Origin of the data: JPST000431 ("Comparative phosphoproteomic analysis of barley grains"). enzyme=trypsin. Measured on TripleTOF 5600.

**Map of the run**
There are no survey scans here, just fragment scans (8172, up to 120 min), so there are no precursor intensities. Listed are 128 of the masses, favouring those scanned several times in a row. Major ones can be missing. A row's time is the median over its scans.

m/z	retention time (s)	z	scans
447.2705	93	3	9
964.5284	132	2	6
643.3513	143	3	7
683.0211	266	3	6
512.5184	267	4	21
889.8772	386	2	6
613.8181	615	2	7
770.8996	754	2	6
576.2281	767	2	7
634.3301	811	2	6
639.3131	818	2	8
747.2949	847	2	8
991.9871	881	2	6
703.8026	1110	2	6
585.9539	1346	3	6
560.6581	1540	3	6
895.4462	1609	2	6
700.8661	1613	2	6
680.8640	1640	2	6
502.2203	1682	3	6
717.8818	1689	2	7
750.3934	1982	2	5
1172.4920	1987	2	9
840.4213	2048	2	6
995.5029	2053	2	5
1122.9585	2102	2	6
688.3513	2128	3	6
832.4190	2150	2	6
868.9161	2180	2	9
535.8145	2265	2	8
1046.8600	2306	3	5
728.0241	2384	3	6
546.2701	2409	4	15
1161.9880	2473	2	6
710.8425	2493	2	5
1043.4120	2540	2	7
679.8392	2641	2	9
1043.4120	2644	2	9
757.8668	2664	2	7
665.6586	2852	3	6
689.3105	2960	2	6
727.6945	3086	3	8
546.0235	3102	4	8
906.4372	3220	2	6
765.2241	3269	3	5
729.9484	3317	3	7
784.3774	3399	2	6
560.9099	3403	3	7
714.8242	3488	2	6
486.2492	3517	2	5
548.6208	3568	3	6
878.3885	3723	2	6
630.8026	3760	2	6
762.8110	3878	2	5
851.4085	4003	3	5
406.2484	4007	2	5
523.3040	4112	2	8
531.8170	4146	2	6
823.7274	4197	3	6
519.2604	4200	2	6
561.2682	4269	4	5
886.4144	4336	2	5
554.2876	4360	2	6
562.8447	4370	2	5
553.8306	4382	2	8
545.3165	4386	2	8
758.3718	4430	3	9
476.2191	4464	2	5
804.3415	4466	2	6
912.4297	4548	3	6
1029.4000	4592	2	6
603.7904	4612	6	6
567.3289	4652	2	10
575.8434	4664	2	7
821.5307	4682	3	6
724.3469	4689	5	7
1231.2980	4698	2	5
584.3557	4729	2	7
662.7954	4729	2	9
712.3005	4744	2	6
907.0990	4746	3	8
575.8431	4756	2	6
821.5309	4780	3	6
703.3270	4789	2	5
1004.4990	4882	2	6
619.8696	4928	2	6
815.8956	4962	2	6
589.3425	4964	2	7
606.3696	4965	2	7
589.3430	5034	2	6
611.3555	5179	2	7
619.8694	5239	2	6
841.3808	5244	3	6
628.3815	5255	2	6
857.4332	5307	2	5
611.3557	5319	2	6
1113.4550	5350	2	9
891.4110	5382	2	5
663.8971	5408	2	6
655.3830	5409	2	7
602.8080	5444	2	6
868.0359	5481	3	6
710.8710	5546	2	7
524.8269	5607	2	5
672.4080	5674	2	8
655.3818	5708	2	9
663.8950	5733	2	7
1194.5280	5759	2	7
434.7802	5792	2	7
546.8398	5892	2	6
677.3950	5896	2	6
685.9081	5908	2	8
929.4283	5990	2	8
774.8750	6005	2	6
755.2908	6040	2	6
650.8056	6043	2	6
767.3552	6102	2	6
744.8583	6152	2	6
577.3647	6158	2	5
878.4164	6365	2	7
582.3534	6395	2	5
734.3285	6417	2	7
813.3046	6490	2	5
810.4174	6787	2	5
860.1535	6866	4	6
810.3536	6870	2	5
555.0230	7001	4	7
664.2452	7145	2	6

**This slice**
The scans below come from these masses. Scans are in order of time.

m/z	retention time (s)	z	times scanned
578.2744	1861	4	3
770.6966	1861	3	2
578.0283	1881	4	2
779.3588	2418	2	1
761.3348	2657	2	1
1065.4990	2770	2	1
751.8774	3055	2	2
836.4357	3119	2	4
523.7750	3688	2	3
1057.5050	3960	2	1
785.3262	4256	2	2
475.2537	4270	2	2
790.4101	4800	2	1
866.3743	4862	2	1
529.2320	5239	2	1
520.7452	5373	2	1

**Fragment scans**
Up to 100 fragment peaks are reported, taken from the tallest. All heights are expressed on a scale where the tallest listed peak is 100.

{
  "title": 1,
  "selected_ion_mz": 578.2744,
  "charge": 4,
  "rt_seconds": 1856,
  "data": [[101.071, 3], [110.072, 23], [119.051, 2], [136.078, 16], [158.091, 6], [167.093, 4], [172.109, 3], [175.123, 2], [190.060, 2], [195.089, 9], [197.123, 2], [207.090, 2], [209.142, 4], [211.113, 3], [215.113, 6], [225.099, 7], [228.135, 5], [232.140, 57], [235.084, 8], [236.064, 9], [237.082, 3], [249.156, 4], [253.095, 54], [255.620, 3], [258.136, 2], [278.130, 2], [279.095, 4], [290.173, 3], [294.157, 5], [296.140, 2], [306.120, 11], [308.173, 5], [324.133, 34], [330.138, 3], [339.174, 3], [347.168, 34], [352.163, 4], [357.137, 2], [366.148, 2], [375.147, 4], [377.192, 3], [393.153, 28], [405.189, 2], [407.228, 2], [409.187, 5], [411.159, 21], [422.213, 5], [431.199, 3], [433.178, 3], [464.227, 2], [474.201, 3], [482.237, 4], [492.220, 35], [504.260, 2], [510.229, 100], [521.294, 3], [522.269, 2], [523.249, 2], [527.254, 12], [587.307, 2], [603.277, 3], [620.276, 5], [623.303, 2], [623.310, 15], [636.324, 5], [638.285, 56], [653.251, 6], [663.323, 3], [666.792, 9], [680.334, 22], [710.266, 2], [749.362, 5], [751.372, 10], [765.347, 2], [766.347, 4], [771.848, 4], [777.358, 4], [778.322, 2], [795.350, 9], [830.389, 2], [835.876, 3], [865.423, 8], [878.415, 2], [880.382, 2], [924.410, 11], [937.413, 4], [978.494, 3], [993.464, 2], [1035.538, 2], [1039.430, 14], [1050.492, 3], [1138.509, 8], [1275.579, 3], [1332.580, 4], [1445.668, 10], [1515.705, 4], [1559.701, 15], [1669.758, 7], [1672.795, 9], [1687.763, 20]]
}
Best hit: DHASVQINIGHVDEN(deam)GLYDGR (prob. 99%)
Ion assignments: 101.071 = imm Q, 110.072 = imm H, 136.078 = imm Y, 158.091 = y1-NH3, 167.093 = int(GH-CO), 195.089 = int(GH), 215.113 = y2-NH3, 225.099 = a2, 228.135 = int(VQ), 232.140 = y2, 235.084 = b2-H2O, 253.095 = b2, 255.620 = b5 2+, 279.095 = int(YD), 294.157 = int(GHV), 296.140 = a3, 306.120 = b3-H2O, 308.173 = int(IGH), 324.133 = b3, 330.138 = y3-NH3, 347.168 = y3, 352.163 = int(HVD), 393.153 = b4-H2O, 411.159 = b4, 422.213 = int(NIGH), 482.237 = a5, 492.220 = b5-H2O, 510.229 = b5, 620.276 = b6-H2O, 623.310 = y5, 636.324 = b12 2+, 638.285 = b6, 663.323 = y6-NH3, 666.792 = y12 2+, 680.334 = y6, 749.362 = b14-H2O 2+, 751.372 = b7, 771.848 = y14-NH3 2+, 777.358 = y7-H2O, 778.322 = y7-NH3, 795.350 = y7, 835.876 = b16-NH3 2+, 865.423 = b8, 924.410 = y8, 978.494 = b9, 1035.538 = b10, 1039.430 = y9, 1138.509 = y10, 1275.579 = y11, 1332.580 = y12, 1445.668 = y13, 1515.705 = b14, 1559.701 = y14, 1669.758 = b16-H2O, 1672.795 = y15, 1687.763 = b16

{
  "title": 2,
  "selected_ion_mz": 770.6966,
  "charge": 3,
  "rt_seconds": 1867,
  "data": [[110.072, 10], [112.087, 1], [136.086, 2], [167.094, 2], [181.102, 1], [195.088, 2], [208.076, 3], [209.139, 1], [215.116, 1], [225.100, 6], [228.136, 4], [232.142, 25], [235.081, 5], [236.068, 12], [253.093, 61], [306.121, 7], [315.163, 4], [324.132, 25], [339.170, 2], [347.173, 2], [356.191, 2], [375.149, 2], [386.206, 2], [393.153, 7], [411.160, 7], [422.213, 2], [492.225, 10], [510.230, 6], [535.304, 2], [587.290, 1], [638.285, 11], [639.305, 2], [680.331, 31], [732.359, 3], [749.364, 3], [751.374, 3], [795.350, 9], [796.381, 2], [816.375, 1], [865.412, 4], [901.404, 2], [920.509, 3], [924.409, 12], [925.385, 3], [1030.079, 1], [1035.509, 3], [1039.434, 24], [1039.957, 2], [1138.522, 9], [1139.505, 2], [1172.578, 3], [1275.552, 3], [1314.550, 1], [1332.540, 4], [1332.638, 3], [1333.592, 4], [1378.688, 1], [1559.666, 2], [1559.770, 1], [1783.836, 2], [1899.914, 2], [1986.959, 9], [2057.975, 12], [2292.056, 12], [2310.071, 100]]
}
The same neutral mass as scan 1, in a different charge state and at about the same time. Recurring here: scan 1's y2, y3, y6, y7, y8, y9, y10 and y11.
Best hit: DHASVQINIGHVDEN(deam)GLYDGR (prob. 99%)
Ion assignments: 110.072 = imm H, 112.087 = imm R-NH3, 195.088 = int(GH), 215.116 = y2-NH3, 225.100 = a2, 228.136 = int(VQ), 232.142 = y2, 235.081 = b2-H2O, 253.093 = b2, 306.121 = b3-H2O, 315.163 = int(SVQ), 324.132 = b3, 347.173 = y3, 356.191 = int(QIN), 393.153 = b4-H2O, 411.160 = b4, 422.213 = int(NIGH), 492.225 = b5-H2O, 510.230 = b5, 638.285 = b6, 680.331 = y6, 749.364 = b14-H2O 2+, 751.374 = b7, 795.350 = y7, 865.412 = b8, 924.409 = y8, 1035.509 = b10, 1039.434 = y9, 1039.957 = b19 2+, 1138.522 = y10, 1172.578 = b11, 1275.552 = y11, 1314.550 = y12-H2O, 1783.836 = b17-NH3, 1899.914 = y17, 1986.959 = y18, 2057.975 = y19, 2310.071 = prec

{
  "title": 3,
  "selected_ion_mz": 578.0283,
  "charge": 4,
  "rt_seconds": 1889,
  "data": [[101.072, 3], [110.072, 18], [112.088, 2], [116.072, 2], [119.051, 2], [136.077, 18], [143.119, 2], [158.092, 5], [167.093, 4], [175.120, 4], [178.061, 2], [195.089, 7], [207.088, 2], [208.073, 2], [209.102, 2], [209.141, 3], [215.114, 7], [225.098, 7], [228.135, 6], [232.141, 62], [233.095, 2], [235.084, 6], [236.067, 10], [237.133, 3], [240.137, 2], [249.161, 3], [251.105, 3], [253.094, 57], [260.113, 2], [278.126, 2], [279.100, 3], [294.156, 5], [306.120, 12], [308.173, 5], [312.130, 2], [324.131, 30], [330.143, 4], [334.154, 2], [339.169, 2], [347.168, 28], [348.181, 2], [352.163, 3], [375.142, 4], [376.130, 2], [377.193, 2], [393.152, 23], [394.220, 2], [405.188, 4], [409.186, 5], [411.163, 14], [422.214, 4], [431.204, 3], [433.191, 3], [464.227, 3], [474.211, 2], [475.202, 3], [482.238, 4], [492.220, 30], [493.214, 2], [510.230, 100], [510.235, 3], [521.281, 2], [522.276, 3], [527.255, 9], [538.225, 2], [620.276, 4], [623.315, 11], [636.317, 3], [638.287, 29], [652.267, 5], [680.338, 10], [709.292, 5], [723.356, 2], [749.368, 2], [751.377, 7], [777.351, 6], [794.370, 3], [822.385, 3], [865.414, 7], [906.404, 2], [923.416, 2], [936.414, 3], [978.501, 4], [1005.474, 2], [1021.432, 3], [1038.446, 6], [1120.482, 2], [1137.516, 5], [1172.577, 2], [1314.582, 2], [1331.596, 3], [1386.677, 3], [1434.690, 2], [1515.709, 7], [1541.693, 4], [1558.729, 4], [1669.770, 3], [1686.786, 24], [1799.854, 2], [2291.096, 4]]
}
Compared with scan 2, the neutral mass is about 0.98 Da lighter. Recurring here: that scan's b5, b6, b7, b8, b11, y2, y3 and y6. Moved by the same mass: scan 2's y7 to 794.370, y8 to 923.416, y9 to 1038.446, y10 to 1137.516.
Best hit: DHASVQINIGHVDENGLYDGR (prob. 99%)
Ion assignments: 101.072 = imm Q, 110.072 = imm H, 112.088 = imm R-NH3, 136.077 = imm Y, 158.092 = y1-NH3, 167.093 = int(GH-CO), 175.120 = y1, 195.089 = int(GH), 209.102 = int(HA), 209.141 = int(HV-CO), 215.114 = y2-NH3, 225.098 = a2, 228.135 = int(VQ), 232.141 = y2, 235.084 = b2-H2O, 237.133 = int(HV), 251.105 = int(YD-CO), 253.094 = b2, 279.100 = int(YD), 294.156 = int(GHV), 306.120 = b3-H2O, 308.173 = int(IGH), 324.131 = b3, 330.143 = y3-NH3, 347.168 = y3, 352.163 = int(HVD), 393.152 = b4-H2O, 409.186 = int(GHVD), 411.163 = b4, 422.214 = int(NIGH), 482.238 = y13 3+, 492.220 = b5-H2O, 493.214 = y4-NH3, 510.230 = b5, 620.276 = b6-H2O, 623.315 = y5, 636.317 = b12 2+, 638.287 = b6, 680.338 = y6, 749.368 = b14-H2O 2+, 751.377 = b7, 777.351 = y7-NH3, 794.370 = y7, 865.414 = b8, 906.404 = y8-NH3, 923.416 = y8, 978.501 = b9, 1021.432 = y9-NH3, 1038.446 = y9, 1120.482 = y10-NH3, 1137.516 = y10, 1172.577 = b11, 1314.582 = y12-NH3, 1331.596 = y12, 1386.677 = b13, 1515.709 = b14, 1541.693 = y14-NH3, 1558.729 = y14, 1669.770 = b16-NH3, 1686.786 = b16, 1799.854 = b17

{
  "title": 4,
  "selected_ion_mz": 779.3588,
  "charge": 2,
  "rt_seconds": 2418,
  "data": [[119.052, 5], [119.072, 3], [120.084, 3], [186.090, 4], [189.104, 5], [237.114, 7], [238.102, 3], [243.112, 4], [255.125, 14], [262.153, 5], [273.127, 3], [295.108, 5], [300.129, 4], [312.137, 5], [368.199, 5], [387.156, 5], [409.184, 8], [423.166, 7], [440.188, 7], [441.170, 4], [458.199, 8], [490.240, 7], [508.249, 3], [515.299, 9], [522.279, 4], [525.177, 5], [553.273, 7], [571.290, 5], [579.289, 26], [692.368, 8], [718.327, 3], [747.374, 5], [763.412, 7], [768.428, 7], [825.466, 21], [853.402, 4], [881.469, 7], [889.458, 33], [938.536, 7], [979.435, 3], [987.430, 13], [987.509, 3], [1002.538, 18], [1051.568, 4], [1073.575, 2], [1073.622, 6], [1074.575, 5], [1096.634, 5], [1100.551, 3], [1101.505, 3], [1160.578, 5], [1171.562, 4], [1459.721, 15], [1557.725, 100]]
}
Best hit: GGGQSALGS(ph)ALGLM(ox)SR (prob. 99%)
Ion assignments: 262.153 = y2, 300.129 = b4, 387.156 = b5, 409.184 = y3, 440.188 = b6-H2O, 441.170 = b6-NH3, 458.199 = b6, 522.279 = y4, 553.273 = b7-H2O, 571.290 = b7, 579.289 = y5, 692.368 = y6, 763.412 = y7, 889.458 = y9-H3PO4, 979.435 = b11, 987.430 = y9, 1002.538 = y10-H3PO4, 1051.568 = b13-H3PO4, 1073.575 = y11-H3PO4, 1171.562 = y11

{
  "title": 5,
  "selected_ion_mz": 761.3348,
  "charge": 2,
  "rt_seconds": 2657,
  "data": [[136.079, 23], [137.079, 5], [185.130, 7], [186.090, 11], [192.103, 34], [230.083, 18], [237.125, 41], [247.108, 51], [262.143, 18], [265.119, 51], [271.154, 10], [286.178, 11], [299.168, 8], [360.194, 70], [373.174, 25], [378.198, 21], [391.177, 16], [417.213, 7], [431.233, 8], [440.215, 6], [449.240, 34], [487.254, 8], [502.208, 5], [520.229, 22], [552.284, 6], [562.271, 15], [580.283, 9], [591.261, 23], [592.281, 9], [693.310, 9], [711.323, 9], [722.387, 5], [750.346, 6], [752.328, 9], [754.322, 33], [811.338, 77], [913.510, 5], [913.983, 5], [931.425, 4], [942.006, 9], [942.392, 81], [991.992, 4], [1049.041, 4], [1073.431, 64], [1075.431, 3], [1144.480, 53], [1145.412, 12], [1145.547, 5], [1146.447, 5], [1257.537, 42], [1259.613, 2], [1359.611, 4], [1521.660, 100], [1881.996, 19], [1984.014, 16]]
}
Best hit: YTIAMMGYAEEDK (prob. 99%)
Ion assignments: 185.130 = int(IA), 237.125 = a2, 247.108 = b2-H2O, 262.143 = y2, 265.119 = b2, 286.178 = int(TIA), 360.194 = b3-H2O, 373.174 = y3-H2O, 378.198 = b3, 391.177 = y3, 431.233 = b4-H2O, 449.240 = b4, 502.208 = y4-H2O, 520.229 = y4, 552.284 = a5, 562.271 = b5-H2O, 580.283 = b5, 591.261 = y5, 693.310 = b6-H2O, 711.323 = b6, 750.346 = b7-H2O, 752.328 = prec-H2O 2+, 754.322 = y6, 811.338 = y7, 942.392 = y8, 1073.431 = y9, 1144.480 = y10, 1257.537 = y11, 1521.660 = prec

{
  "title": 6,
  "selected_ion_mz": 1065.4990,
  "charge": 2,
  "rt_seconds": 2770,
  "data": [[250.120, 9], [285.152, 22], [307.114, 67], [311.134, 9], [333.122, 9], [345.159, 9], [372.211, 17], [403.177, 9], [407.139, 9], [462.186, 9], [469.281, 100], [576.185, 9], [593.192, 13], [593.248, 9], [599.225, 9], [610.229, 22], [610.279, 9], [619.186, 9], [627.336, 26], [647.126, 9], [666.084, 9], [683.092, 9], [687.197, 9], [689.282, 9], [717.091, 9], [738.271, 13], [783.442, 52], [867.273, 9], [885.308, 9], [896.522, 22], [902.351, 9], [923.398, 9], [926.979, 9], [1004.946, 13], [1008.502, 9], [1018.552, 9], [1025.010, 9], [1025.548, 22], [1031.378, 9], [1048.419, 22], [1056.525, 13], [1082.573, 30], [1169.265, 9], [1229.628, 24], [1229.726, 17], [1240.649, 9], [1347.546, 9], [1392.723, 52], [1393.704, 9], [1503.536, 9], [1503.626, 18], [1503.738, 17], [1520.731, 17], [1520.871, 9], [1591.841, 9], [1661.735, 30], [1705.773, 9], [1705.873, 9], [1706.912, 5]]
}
Best hit: NYM(ox)NAQYFGEIGVGTPPQK (prob. 99%)
Ion assignments: 250.120 = a2, 333.122 = int(M(ox)NA), 407.139 = b3-H2O, 469.281 = y4, 593.192 = b5-NH3, 610.229 = b5, 627.336 = y6, 783.442 = y8, 896.522 = y9, 1025.548 = y10, 1031.378 = b8-NH3, 1048.419 = b8, 1082.573 = y11, 1229.628 = y12, 1347.546 = b11, 1392.723 = y13, 1503.738 = y14-NH3, 1591.841 = y15, 1661.735 = b15, 1705.873 = y16

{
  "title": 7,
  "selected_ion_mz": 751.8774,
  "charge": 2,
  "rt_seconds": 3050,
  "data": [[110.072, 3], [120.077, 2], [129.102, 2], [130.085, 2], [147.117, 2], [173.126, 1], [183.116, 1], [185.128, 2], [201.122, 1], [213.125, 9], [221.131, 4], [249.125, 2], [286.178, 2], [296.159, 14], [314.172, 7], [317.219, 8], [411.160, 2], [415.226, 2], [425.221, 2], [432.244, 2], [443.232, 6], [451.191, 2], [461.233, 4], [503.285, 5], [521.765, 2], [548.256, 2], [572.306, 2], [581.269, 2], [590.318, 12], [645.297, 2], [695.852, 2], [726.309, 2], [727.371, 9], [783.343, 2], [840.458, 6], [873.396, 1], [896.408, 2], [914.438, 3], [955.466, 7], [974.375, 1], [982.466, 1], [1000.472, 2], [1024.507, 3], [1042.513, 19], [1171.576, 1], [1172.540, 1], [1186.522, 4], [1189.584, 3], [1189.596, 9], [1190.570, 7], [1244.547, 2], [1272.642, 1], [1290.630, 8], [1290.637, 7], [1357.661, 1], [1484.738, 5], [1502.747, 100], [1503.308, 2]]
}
Best hit: (ac)-AVTFSDLHSADGLK (prob. 99%)
Ion assignments: 110.072 = imm H, 129.102 = y1-H2O, 130.085 = y1-NH3, 185.128 = a2, 201.122 = int(VT), 213.125 = b2, 249.125 = int(TF), 286.178 = a3, 296.159 = b3-H2O, 314.172 = b3, 317.219 = y3, 411.160 = int(HSAD), 415.226 = y4-NH3, 432.244 = y4, 443.232 = b4-H2O, 461.233 = b4, 503.285 = y5, 521.765 = y10 2+, 572.306 = y6-H2O, 590.318 = y6, 645.297 = b6-H2O, 727.371 = y7, 840.458 = y8, 955.466 = y9, 982.466 = b9-H2O, 1000.472 = b9, 1024.507 = y10-H2O, 1042.513 = y10, 1171.576 = y11-H2O, 1172.540 = y11-NH3, 1186.522 = b11, 1189.584 = y11, 1272.642 = y12-H2O, 1290.630 = y12, 1502.747 = prec

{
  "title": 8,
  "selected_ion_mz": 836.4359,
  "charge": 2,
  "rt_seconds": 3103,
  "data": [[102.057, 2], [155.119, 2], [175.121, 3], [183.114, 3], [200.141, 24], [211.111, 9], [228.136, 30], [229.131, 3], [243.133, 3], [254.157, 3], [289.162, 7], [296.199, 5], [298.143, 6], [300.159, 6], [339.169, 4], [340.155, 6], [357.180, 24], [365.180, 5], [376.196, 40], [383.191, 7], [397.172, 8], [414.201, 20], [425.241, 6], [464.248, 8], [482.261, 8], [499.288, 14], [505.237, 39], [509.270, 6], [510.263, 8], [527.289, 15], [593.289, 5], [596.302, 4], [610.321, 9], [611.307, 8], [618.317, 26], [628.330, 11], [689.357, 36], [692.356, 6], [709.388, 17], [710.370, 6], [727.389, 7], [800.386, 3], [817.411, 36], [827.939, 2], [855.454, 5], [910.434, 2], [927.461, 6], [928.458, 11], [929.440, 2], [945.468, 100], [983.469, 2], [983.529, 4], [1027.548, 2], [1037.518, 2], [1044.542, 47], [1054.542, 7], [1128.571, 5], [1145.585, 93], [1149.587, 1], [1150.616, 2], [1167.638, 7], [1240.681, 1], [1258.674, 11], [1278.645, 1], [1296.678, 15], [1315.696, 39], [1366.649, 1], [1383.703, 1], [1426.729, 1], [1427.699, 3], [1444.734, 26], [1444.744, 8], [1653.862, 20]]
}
Best hit: NLEGLTVQQALESNR (prob. 99%)
Ion assignments: 175.121 = y1, 200.141 = a2, 211.111 = b2-NH3, 228.136 = b2, 243.133 = int(LE), 289.162 = y2, 339.169 = b3-H2O, 340.155 = b3-NH3, 357.180 = b3, 376.196 = y3, 397.172 = b4-NH3, 414.201 = b4, 499.288 = a5, 505.237 = y4, 509.270 = b5-H2O, 510.263 = b5-NH3, 527.289 = b5, 610.321 = b6-H2O, 611.307 = b6-NH3, 618.317 = y5, 628.330 = b6, 689.357 = y6, 709.388 = b7-H2O, 710.370 = b7-NH3, 727.389 = b7, 800.386 = y7-NH3, 817.411 = y7, 827.939 = prec-NH3 2+, 855.454 = b8, 927.461 = y8-H2O, 928.458 = y8-NH3, 945.468 = y8, 983.529 = b9, 1037.518 = b10-NH3, 1044.542 = y9, 1054.542 = b10, 1128.571 = y10-NH3, 1145.585 = y10, 1150.616 = b11-NH3, 1167.638 = b11, 1240.681 = y11-H2O, 1258.674 = y11, 1278.645 = b12-H2O, 1296.678 = b12, 1315.696 = y12, 1383.703 = b13, 1426.729 = y13-H2O, 1427.699 = y13-NH3, 1444.734 = y13

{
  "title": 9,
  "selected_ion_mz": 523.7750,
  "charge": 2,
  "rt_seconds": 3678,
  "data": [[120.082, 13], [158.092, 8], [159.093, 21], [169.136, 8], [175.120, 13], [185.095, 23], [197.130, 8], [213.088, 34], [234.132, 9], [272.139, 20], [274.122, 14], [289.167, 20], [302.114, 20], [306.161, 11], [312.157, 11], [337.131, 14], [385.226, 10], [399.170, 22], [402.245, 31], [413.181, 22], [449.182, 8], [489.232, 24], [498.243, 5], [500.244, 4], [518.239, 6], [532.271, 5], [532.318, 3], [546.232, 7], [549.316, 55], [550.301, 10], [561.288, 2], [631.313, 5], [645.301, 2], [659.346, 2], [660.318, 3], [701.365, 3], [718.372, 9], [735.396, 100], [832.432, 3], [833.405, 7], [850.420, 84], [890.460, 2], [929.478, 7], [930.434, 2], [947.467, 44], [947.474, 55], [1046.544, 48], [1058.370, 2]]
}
Best hit: VPDWFLNR (prob. 99%)
Ion assignments: 120.082 = imm F, 158.092 = y1-NH3, 159.093 = imm W, 169.136 = a2, 175.120 = y1, 197.130 = b2, 213.088 = int(PD), 272.139 = y2-NH3, 274.122 = int(DW-CO), 289.167 = y2, 302.114 = int(DW), 312.157 = b3, 385.226 = y3-NH3, 399.170 = int(PDW), 402.245 = y3, 449.182 = int(DWF), 498.243 = b4, 549.316 = y4, 561.288 = int(WFLN), 645.301 = b5, 718.372 = y5-NH3, 735.396 = y5, 833.405 = y6-NH3, 850.420 = y6, 929.478 = y7-H2O, 930.434 = y7-NH3, 947.474 = y7, 1046.544 = prec

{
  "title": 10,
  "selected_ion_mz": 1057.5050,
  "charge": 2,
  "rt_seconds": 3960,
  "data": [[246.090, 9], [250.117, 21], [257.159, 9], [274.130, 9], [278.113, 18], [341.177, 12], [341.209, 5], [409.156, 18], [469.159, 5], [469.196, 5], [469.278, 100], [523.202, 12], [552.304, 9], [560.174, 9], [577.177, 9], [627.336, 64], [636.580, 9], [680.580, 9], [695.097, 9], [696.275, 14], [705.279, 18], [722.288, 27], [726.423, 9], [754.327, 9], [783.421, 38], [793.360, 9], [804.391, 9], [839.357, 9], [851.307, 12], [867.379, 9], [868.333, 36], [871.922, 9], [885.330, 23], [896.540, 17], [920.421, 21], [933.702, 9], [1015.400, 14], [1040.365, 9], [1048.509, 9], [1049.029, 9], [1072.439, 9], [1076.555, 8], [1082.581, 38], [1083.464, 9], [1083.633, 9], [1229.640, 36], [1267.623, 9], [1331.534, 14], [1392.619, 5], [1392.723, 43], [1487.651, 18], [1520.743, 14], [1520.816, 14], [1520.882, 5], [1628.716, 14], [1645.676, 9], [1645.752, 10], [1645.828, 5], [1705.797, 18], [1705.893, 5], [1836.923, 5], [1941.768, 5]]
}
Compared with scan 6, the neutral mass is about 15.99 Da lighter. The peaks in common include scan 6's y4, y6, y11, y12 and y13. Moved by the same mass: that scan's b15 to 1645.752.
Best hit: NYMNAQYFGEIGVGTPPQK (prob. 99%)
Ion assignments: 246.090 = int(MN), 250.117 = a2, 257.159 = y2-H2O, 278.113 = b2, 409.156 = b3, 469.278 = y4, 523.202 = b4, 552.304 = y5-H2O, 627.336 = y6, 705.279 = b6-NH3, 722.288 = b6, 726.423 = y7, 783.421 = y8, 868.333 = b7-NH3, 1015.400 = b8-NH3, 1048.509 = prec-H2O 2+, 1072.439 = b9-NH3, 1082.581 = y11, 1229.640 = y12, 1392.723 = y13, 1487.651 = b13, 1628.716 = b15-NH3, 1645.752 = b15, 1836.923 = y17

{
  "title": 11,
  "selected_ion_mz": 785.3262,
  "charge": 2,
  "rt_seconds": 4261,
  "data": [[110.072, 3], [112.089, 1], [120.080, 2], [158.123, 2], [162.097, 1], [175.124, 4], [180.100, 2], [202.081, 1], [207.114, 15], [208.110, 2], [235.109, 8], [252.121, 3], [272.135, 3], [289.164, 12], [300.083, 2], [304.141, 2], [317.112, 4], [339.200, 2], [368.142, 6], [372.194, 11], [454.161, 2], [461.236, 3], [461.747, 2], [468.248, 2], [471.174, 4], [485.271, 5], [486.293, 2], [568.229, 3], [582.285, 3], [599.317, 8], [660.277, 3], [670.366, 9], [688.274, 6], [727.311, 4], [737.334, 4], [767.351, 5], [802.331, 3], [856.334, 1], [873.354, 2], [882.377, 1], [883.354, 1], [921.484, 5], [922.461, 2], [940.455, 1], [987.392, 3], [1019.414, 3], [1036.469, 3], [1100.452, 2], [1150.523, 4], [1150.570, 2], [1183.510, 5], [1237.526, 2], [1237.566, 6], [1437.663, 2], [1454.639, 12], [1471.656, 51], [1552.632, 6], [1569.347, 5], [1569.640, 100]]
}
Best hit: SFSNDHNANLT(ph)NR (prob. 99%)
Ion assignments: 110.072 = imm H, 112.089 = imm R-NH3, 120.080 = imm F, 207.114 = a2, 235.109 = b2, 272.135 = y2-NH3, 289.164 = y2, 317.112 = int(SND), 461.236 = y8-H3PO4 2+, 660.277 = a6, 670.366 = y6-H3PO4, 688.274 = b6, 856.334 = b8-NH3, 873.354 = b8, 882.377 = y7, 987.392 = b9, 1183.510 = b11-H3PO4, 1237.566 = y11-H3PO4

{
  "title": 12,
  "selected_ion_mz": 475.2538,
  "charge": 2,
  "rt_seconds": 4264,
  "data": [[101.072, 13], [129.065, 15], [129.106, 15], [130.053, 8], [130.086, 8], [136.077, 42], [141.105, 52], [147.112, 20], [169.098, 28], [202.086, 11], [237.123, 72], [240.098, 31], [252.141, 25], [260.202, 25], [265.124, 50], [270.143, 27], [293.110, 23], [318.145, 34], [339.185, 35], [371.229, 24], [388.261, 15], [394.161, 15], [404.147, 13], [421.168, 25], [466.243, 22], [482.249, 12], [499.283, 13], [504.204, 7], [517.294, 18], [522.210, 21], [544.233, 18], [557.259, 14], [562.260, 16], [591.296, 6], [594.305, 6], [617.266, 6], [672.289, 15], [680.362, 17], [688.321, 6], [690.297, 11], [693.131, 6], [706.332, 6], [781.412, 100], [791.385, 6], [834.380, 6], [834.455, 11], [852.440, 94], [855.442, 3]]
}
Best hit: PATYEQIK (prob. 99%)
Ion assignments: 101.072 = imm Q, 130.086 = y1-NH3, 136.077 = imm Y, 141.105 = a2, 147.112 = y1, 169.098 = b2, 260.202 = y2, 270.143 = b3, 371.229 = y3-NH3, 388.261 = y3, 394.161 = int(TYE), 466.243 = prec-H2O 2+, 499.283 = y4-H2O, 517.294 = y4, 544.233 = b5-H2O, 562.260 = b5, 672.289 = b6-H2O, 680.362 = y5, 690.297 = b6, 781.412 = y6, 852.440 = y7

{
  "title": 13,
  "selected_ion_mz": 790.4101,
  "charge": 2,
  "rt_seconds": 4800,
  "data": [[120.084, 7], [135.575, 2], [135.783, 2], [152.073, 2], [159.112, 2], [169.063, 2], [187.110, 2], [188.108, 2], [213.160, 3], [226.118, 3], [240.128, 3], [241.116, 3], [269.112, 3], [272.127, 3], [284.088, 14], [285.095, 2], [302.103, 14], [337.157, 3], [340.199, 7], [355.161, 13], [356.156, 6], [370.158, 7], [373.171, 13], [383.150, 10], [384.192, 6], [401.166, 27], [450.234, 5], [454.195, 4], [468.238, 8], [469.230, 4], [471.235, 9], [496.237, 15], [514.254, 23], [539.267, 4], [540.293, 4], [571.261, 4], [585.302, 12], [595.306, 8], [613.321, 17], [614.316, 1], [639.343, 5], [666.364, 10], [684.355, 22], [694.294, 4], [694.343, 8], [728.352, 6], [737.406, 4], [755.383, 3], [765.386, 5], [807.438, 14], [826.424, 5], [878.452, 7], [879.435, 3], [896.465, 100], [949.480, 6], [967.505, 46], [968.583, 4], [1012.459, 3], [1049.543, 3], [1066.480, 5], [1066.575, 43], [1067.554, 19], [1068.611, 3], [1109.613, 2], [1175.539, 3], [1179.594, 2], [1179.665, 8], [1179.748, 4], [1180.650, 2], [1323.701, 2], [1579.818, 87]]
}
Best hit: EGDVIVAPAGSIMHLA (prob. 90%)
Ion assignments: 169.063 = b2-H2O, 213.160 = int(VI), 226.118 = int(PAG), 272.127 = int(GDV), 284.088 = b3-H2O, 302.103 = b3, 340.199 = y3, 373.171 = a4, 383.150 = b4-H2O, 401.166 = b4, 471.235 = y4, 496.237 = b5-H2O, 514.254 = b5, 595.306 = b6-H2O, 613.321 = b6, 684.355 = b7, 878.452 = y9-H2O, 896.465 = y9, 949.480 = y10-H2O, 967.505 = y10, 1066.575 = y11, 1179.665 = y12, 1579.818 = prec

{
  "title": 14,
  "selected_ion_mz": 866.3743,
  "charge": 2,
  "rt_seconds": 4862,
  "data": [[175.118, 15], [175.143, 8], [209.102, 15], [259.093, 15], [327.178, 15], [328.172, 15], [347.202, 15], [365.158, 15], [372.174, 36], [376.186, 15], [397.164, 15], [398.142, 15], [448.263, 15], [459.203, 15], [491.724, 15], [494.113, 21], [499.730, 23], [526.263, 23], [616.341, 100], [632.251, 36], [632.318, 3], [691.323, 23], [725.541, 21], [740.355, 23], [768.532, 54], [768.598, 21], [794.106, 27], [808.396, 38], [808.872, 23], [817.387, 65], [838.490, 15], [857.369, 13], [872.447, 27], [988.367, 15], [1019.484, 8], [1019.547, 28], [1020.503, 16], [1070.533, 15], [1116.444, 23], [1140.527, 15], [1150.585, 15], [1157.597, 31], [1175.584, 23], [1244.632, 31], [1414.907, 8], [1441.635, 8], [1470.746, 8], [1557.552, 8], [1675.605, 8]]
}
Best hit: YAHSS(ph)SFQQPATATR (prob. 55%) / YAHSSS(ph)FQQPATATR (prob. 40%)
Ion assignments (best match): 175.118 = y1, 347.202 = y3, 372.174 = b3, 459.203 = b4, 616.341 = y6, 817.387 = prec-H3PO4 2+, 857.369 = prec-H2O 2+, 872.447 = y8, 988.367 = b8, 1175.584 = y11-H3PO4

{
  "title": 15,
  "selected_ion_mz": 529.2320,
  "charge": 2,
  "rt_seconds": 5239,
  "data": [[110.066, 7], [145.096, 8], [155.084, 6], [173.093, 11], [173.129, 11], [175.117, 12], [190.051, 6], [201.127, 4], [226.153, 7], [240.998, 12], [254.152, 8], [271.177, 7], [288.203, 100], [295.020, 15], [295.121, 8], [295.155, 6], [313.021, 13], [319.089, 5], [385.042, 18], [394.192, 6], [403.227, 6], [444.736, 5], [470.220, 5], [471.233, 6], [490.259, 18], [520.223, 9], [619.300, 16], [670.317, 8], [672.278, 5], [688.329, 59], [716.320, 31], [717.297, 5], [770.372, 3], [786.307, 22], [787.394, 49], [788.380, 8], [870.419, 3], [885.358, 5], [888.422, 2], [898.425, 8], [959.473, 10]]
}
Best hit: ATVS(ph)ESDLR (prob. 99%)
Ion assignments: 145.096 = a2, 155.084 = b2-H2O, 173.093 = b2, 175.117 = y1, 254.152 = b3-H2O, 271.177 = y2-NH3, 288.203 = y2, 394.192 = y7-H3PO4 2+, 403.227 = y3, 470.220 = b5-H3PO4, 490.259 = y4, 520.223 = prec-H2O 2+, 619.300 = y5, 672.278 = b7-H3PO4, 688.329 = y6-H3PO4, 786.307 = y6, 787.394 = y7-H3PO4, 885.358 = y7, 888.422 = y8-H3PO4

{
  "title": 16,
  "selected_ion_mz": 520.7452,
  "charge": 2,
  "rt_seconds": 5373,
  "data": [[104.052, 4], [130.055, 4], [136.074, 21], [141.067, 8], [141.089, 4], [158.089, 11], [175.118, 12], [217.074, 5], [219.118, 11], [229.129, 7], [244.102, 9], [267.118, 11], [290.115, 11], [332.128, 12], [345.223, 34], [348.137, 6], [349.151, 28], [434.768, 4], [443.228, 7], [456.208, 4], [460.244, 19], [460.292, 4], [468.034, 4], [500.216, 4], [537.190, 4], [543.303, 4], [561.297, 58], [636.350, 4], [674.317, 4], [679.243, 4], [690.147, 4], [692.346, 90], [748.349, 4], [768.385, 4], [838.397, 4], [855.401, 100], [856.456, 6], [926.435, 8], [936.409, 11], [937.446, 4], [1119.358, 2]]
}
Best hit: NAYMTDVAR (prob. 99%)
Ion assignments: 104.052 = imm M, 136.074 = imm Y, 158.089 = a2, 175.118 = y1, 229.129 = y2-NH3, 332.128 = b3-NH3, 345.223 = y3, 349.151 = b3, 443.228 = y4-NH3, 460.244 = y4, 561.297 = y5, 679.243 = b6-NH3, 692.346 = y6, 855.401 = y7, 926.435 = y8

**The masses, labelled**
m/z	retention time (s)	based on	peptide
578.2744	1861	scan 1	DHASVQINIGHVDEN(deam)GLYDGR
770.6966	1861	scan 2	DHASVQINIGHVDEN(deam)GLYDGR
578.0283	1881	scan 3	DHASVQINIGHVDENGLYDGR
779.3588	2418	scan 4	GGGQSALGS(ph)ALGLM(ox)SR
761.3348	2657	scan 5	YTIAMMGYAEEDK
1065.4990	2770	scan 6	NYM(ox)NAQYFGEIGVGTPPQK
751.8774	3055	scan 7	(ac)-AVTFSDLHSADGLK
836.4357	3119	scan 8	NLEGLTVQQALESNR
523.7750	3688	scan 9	VPDWFLNR
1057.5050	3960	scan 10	NYMNAQYFGEIGVGTPPQK
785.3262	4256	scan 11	SFSNDHNANLT(ph)NR
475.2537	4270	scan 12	PATYEQIK
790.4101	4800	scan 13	EGDVIVAPAGSIMHLA
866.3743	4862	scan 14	YAHSS(ph)SFQQPATATR (site uncertain)
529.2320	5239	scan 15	ATVS(ph)ESDLR
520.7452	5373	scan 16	NAYMTDVAR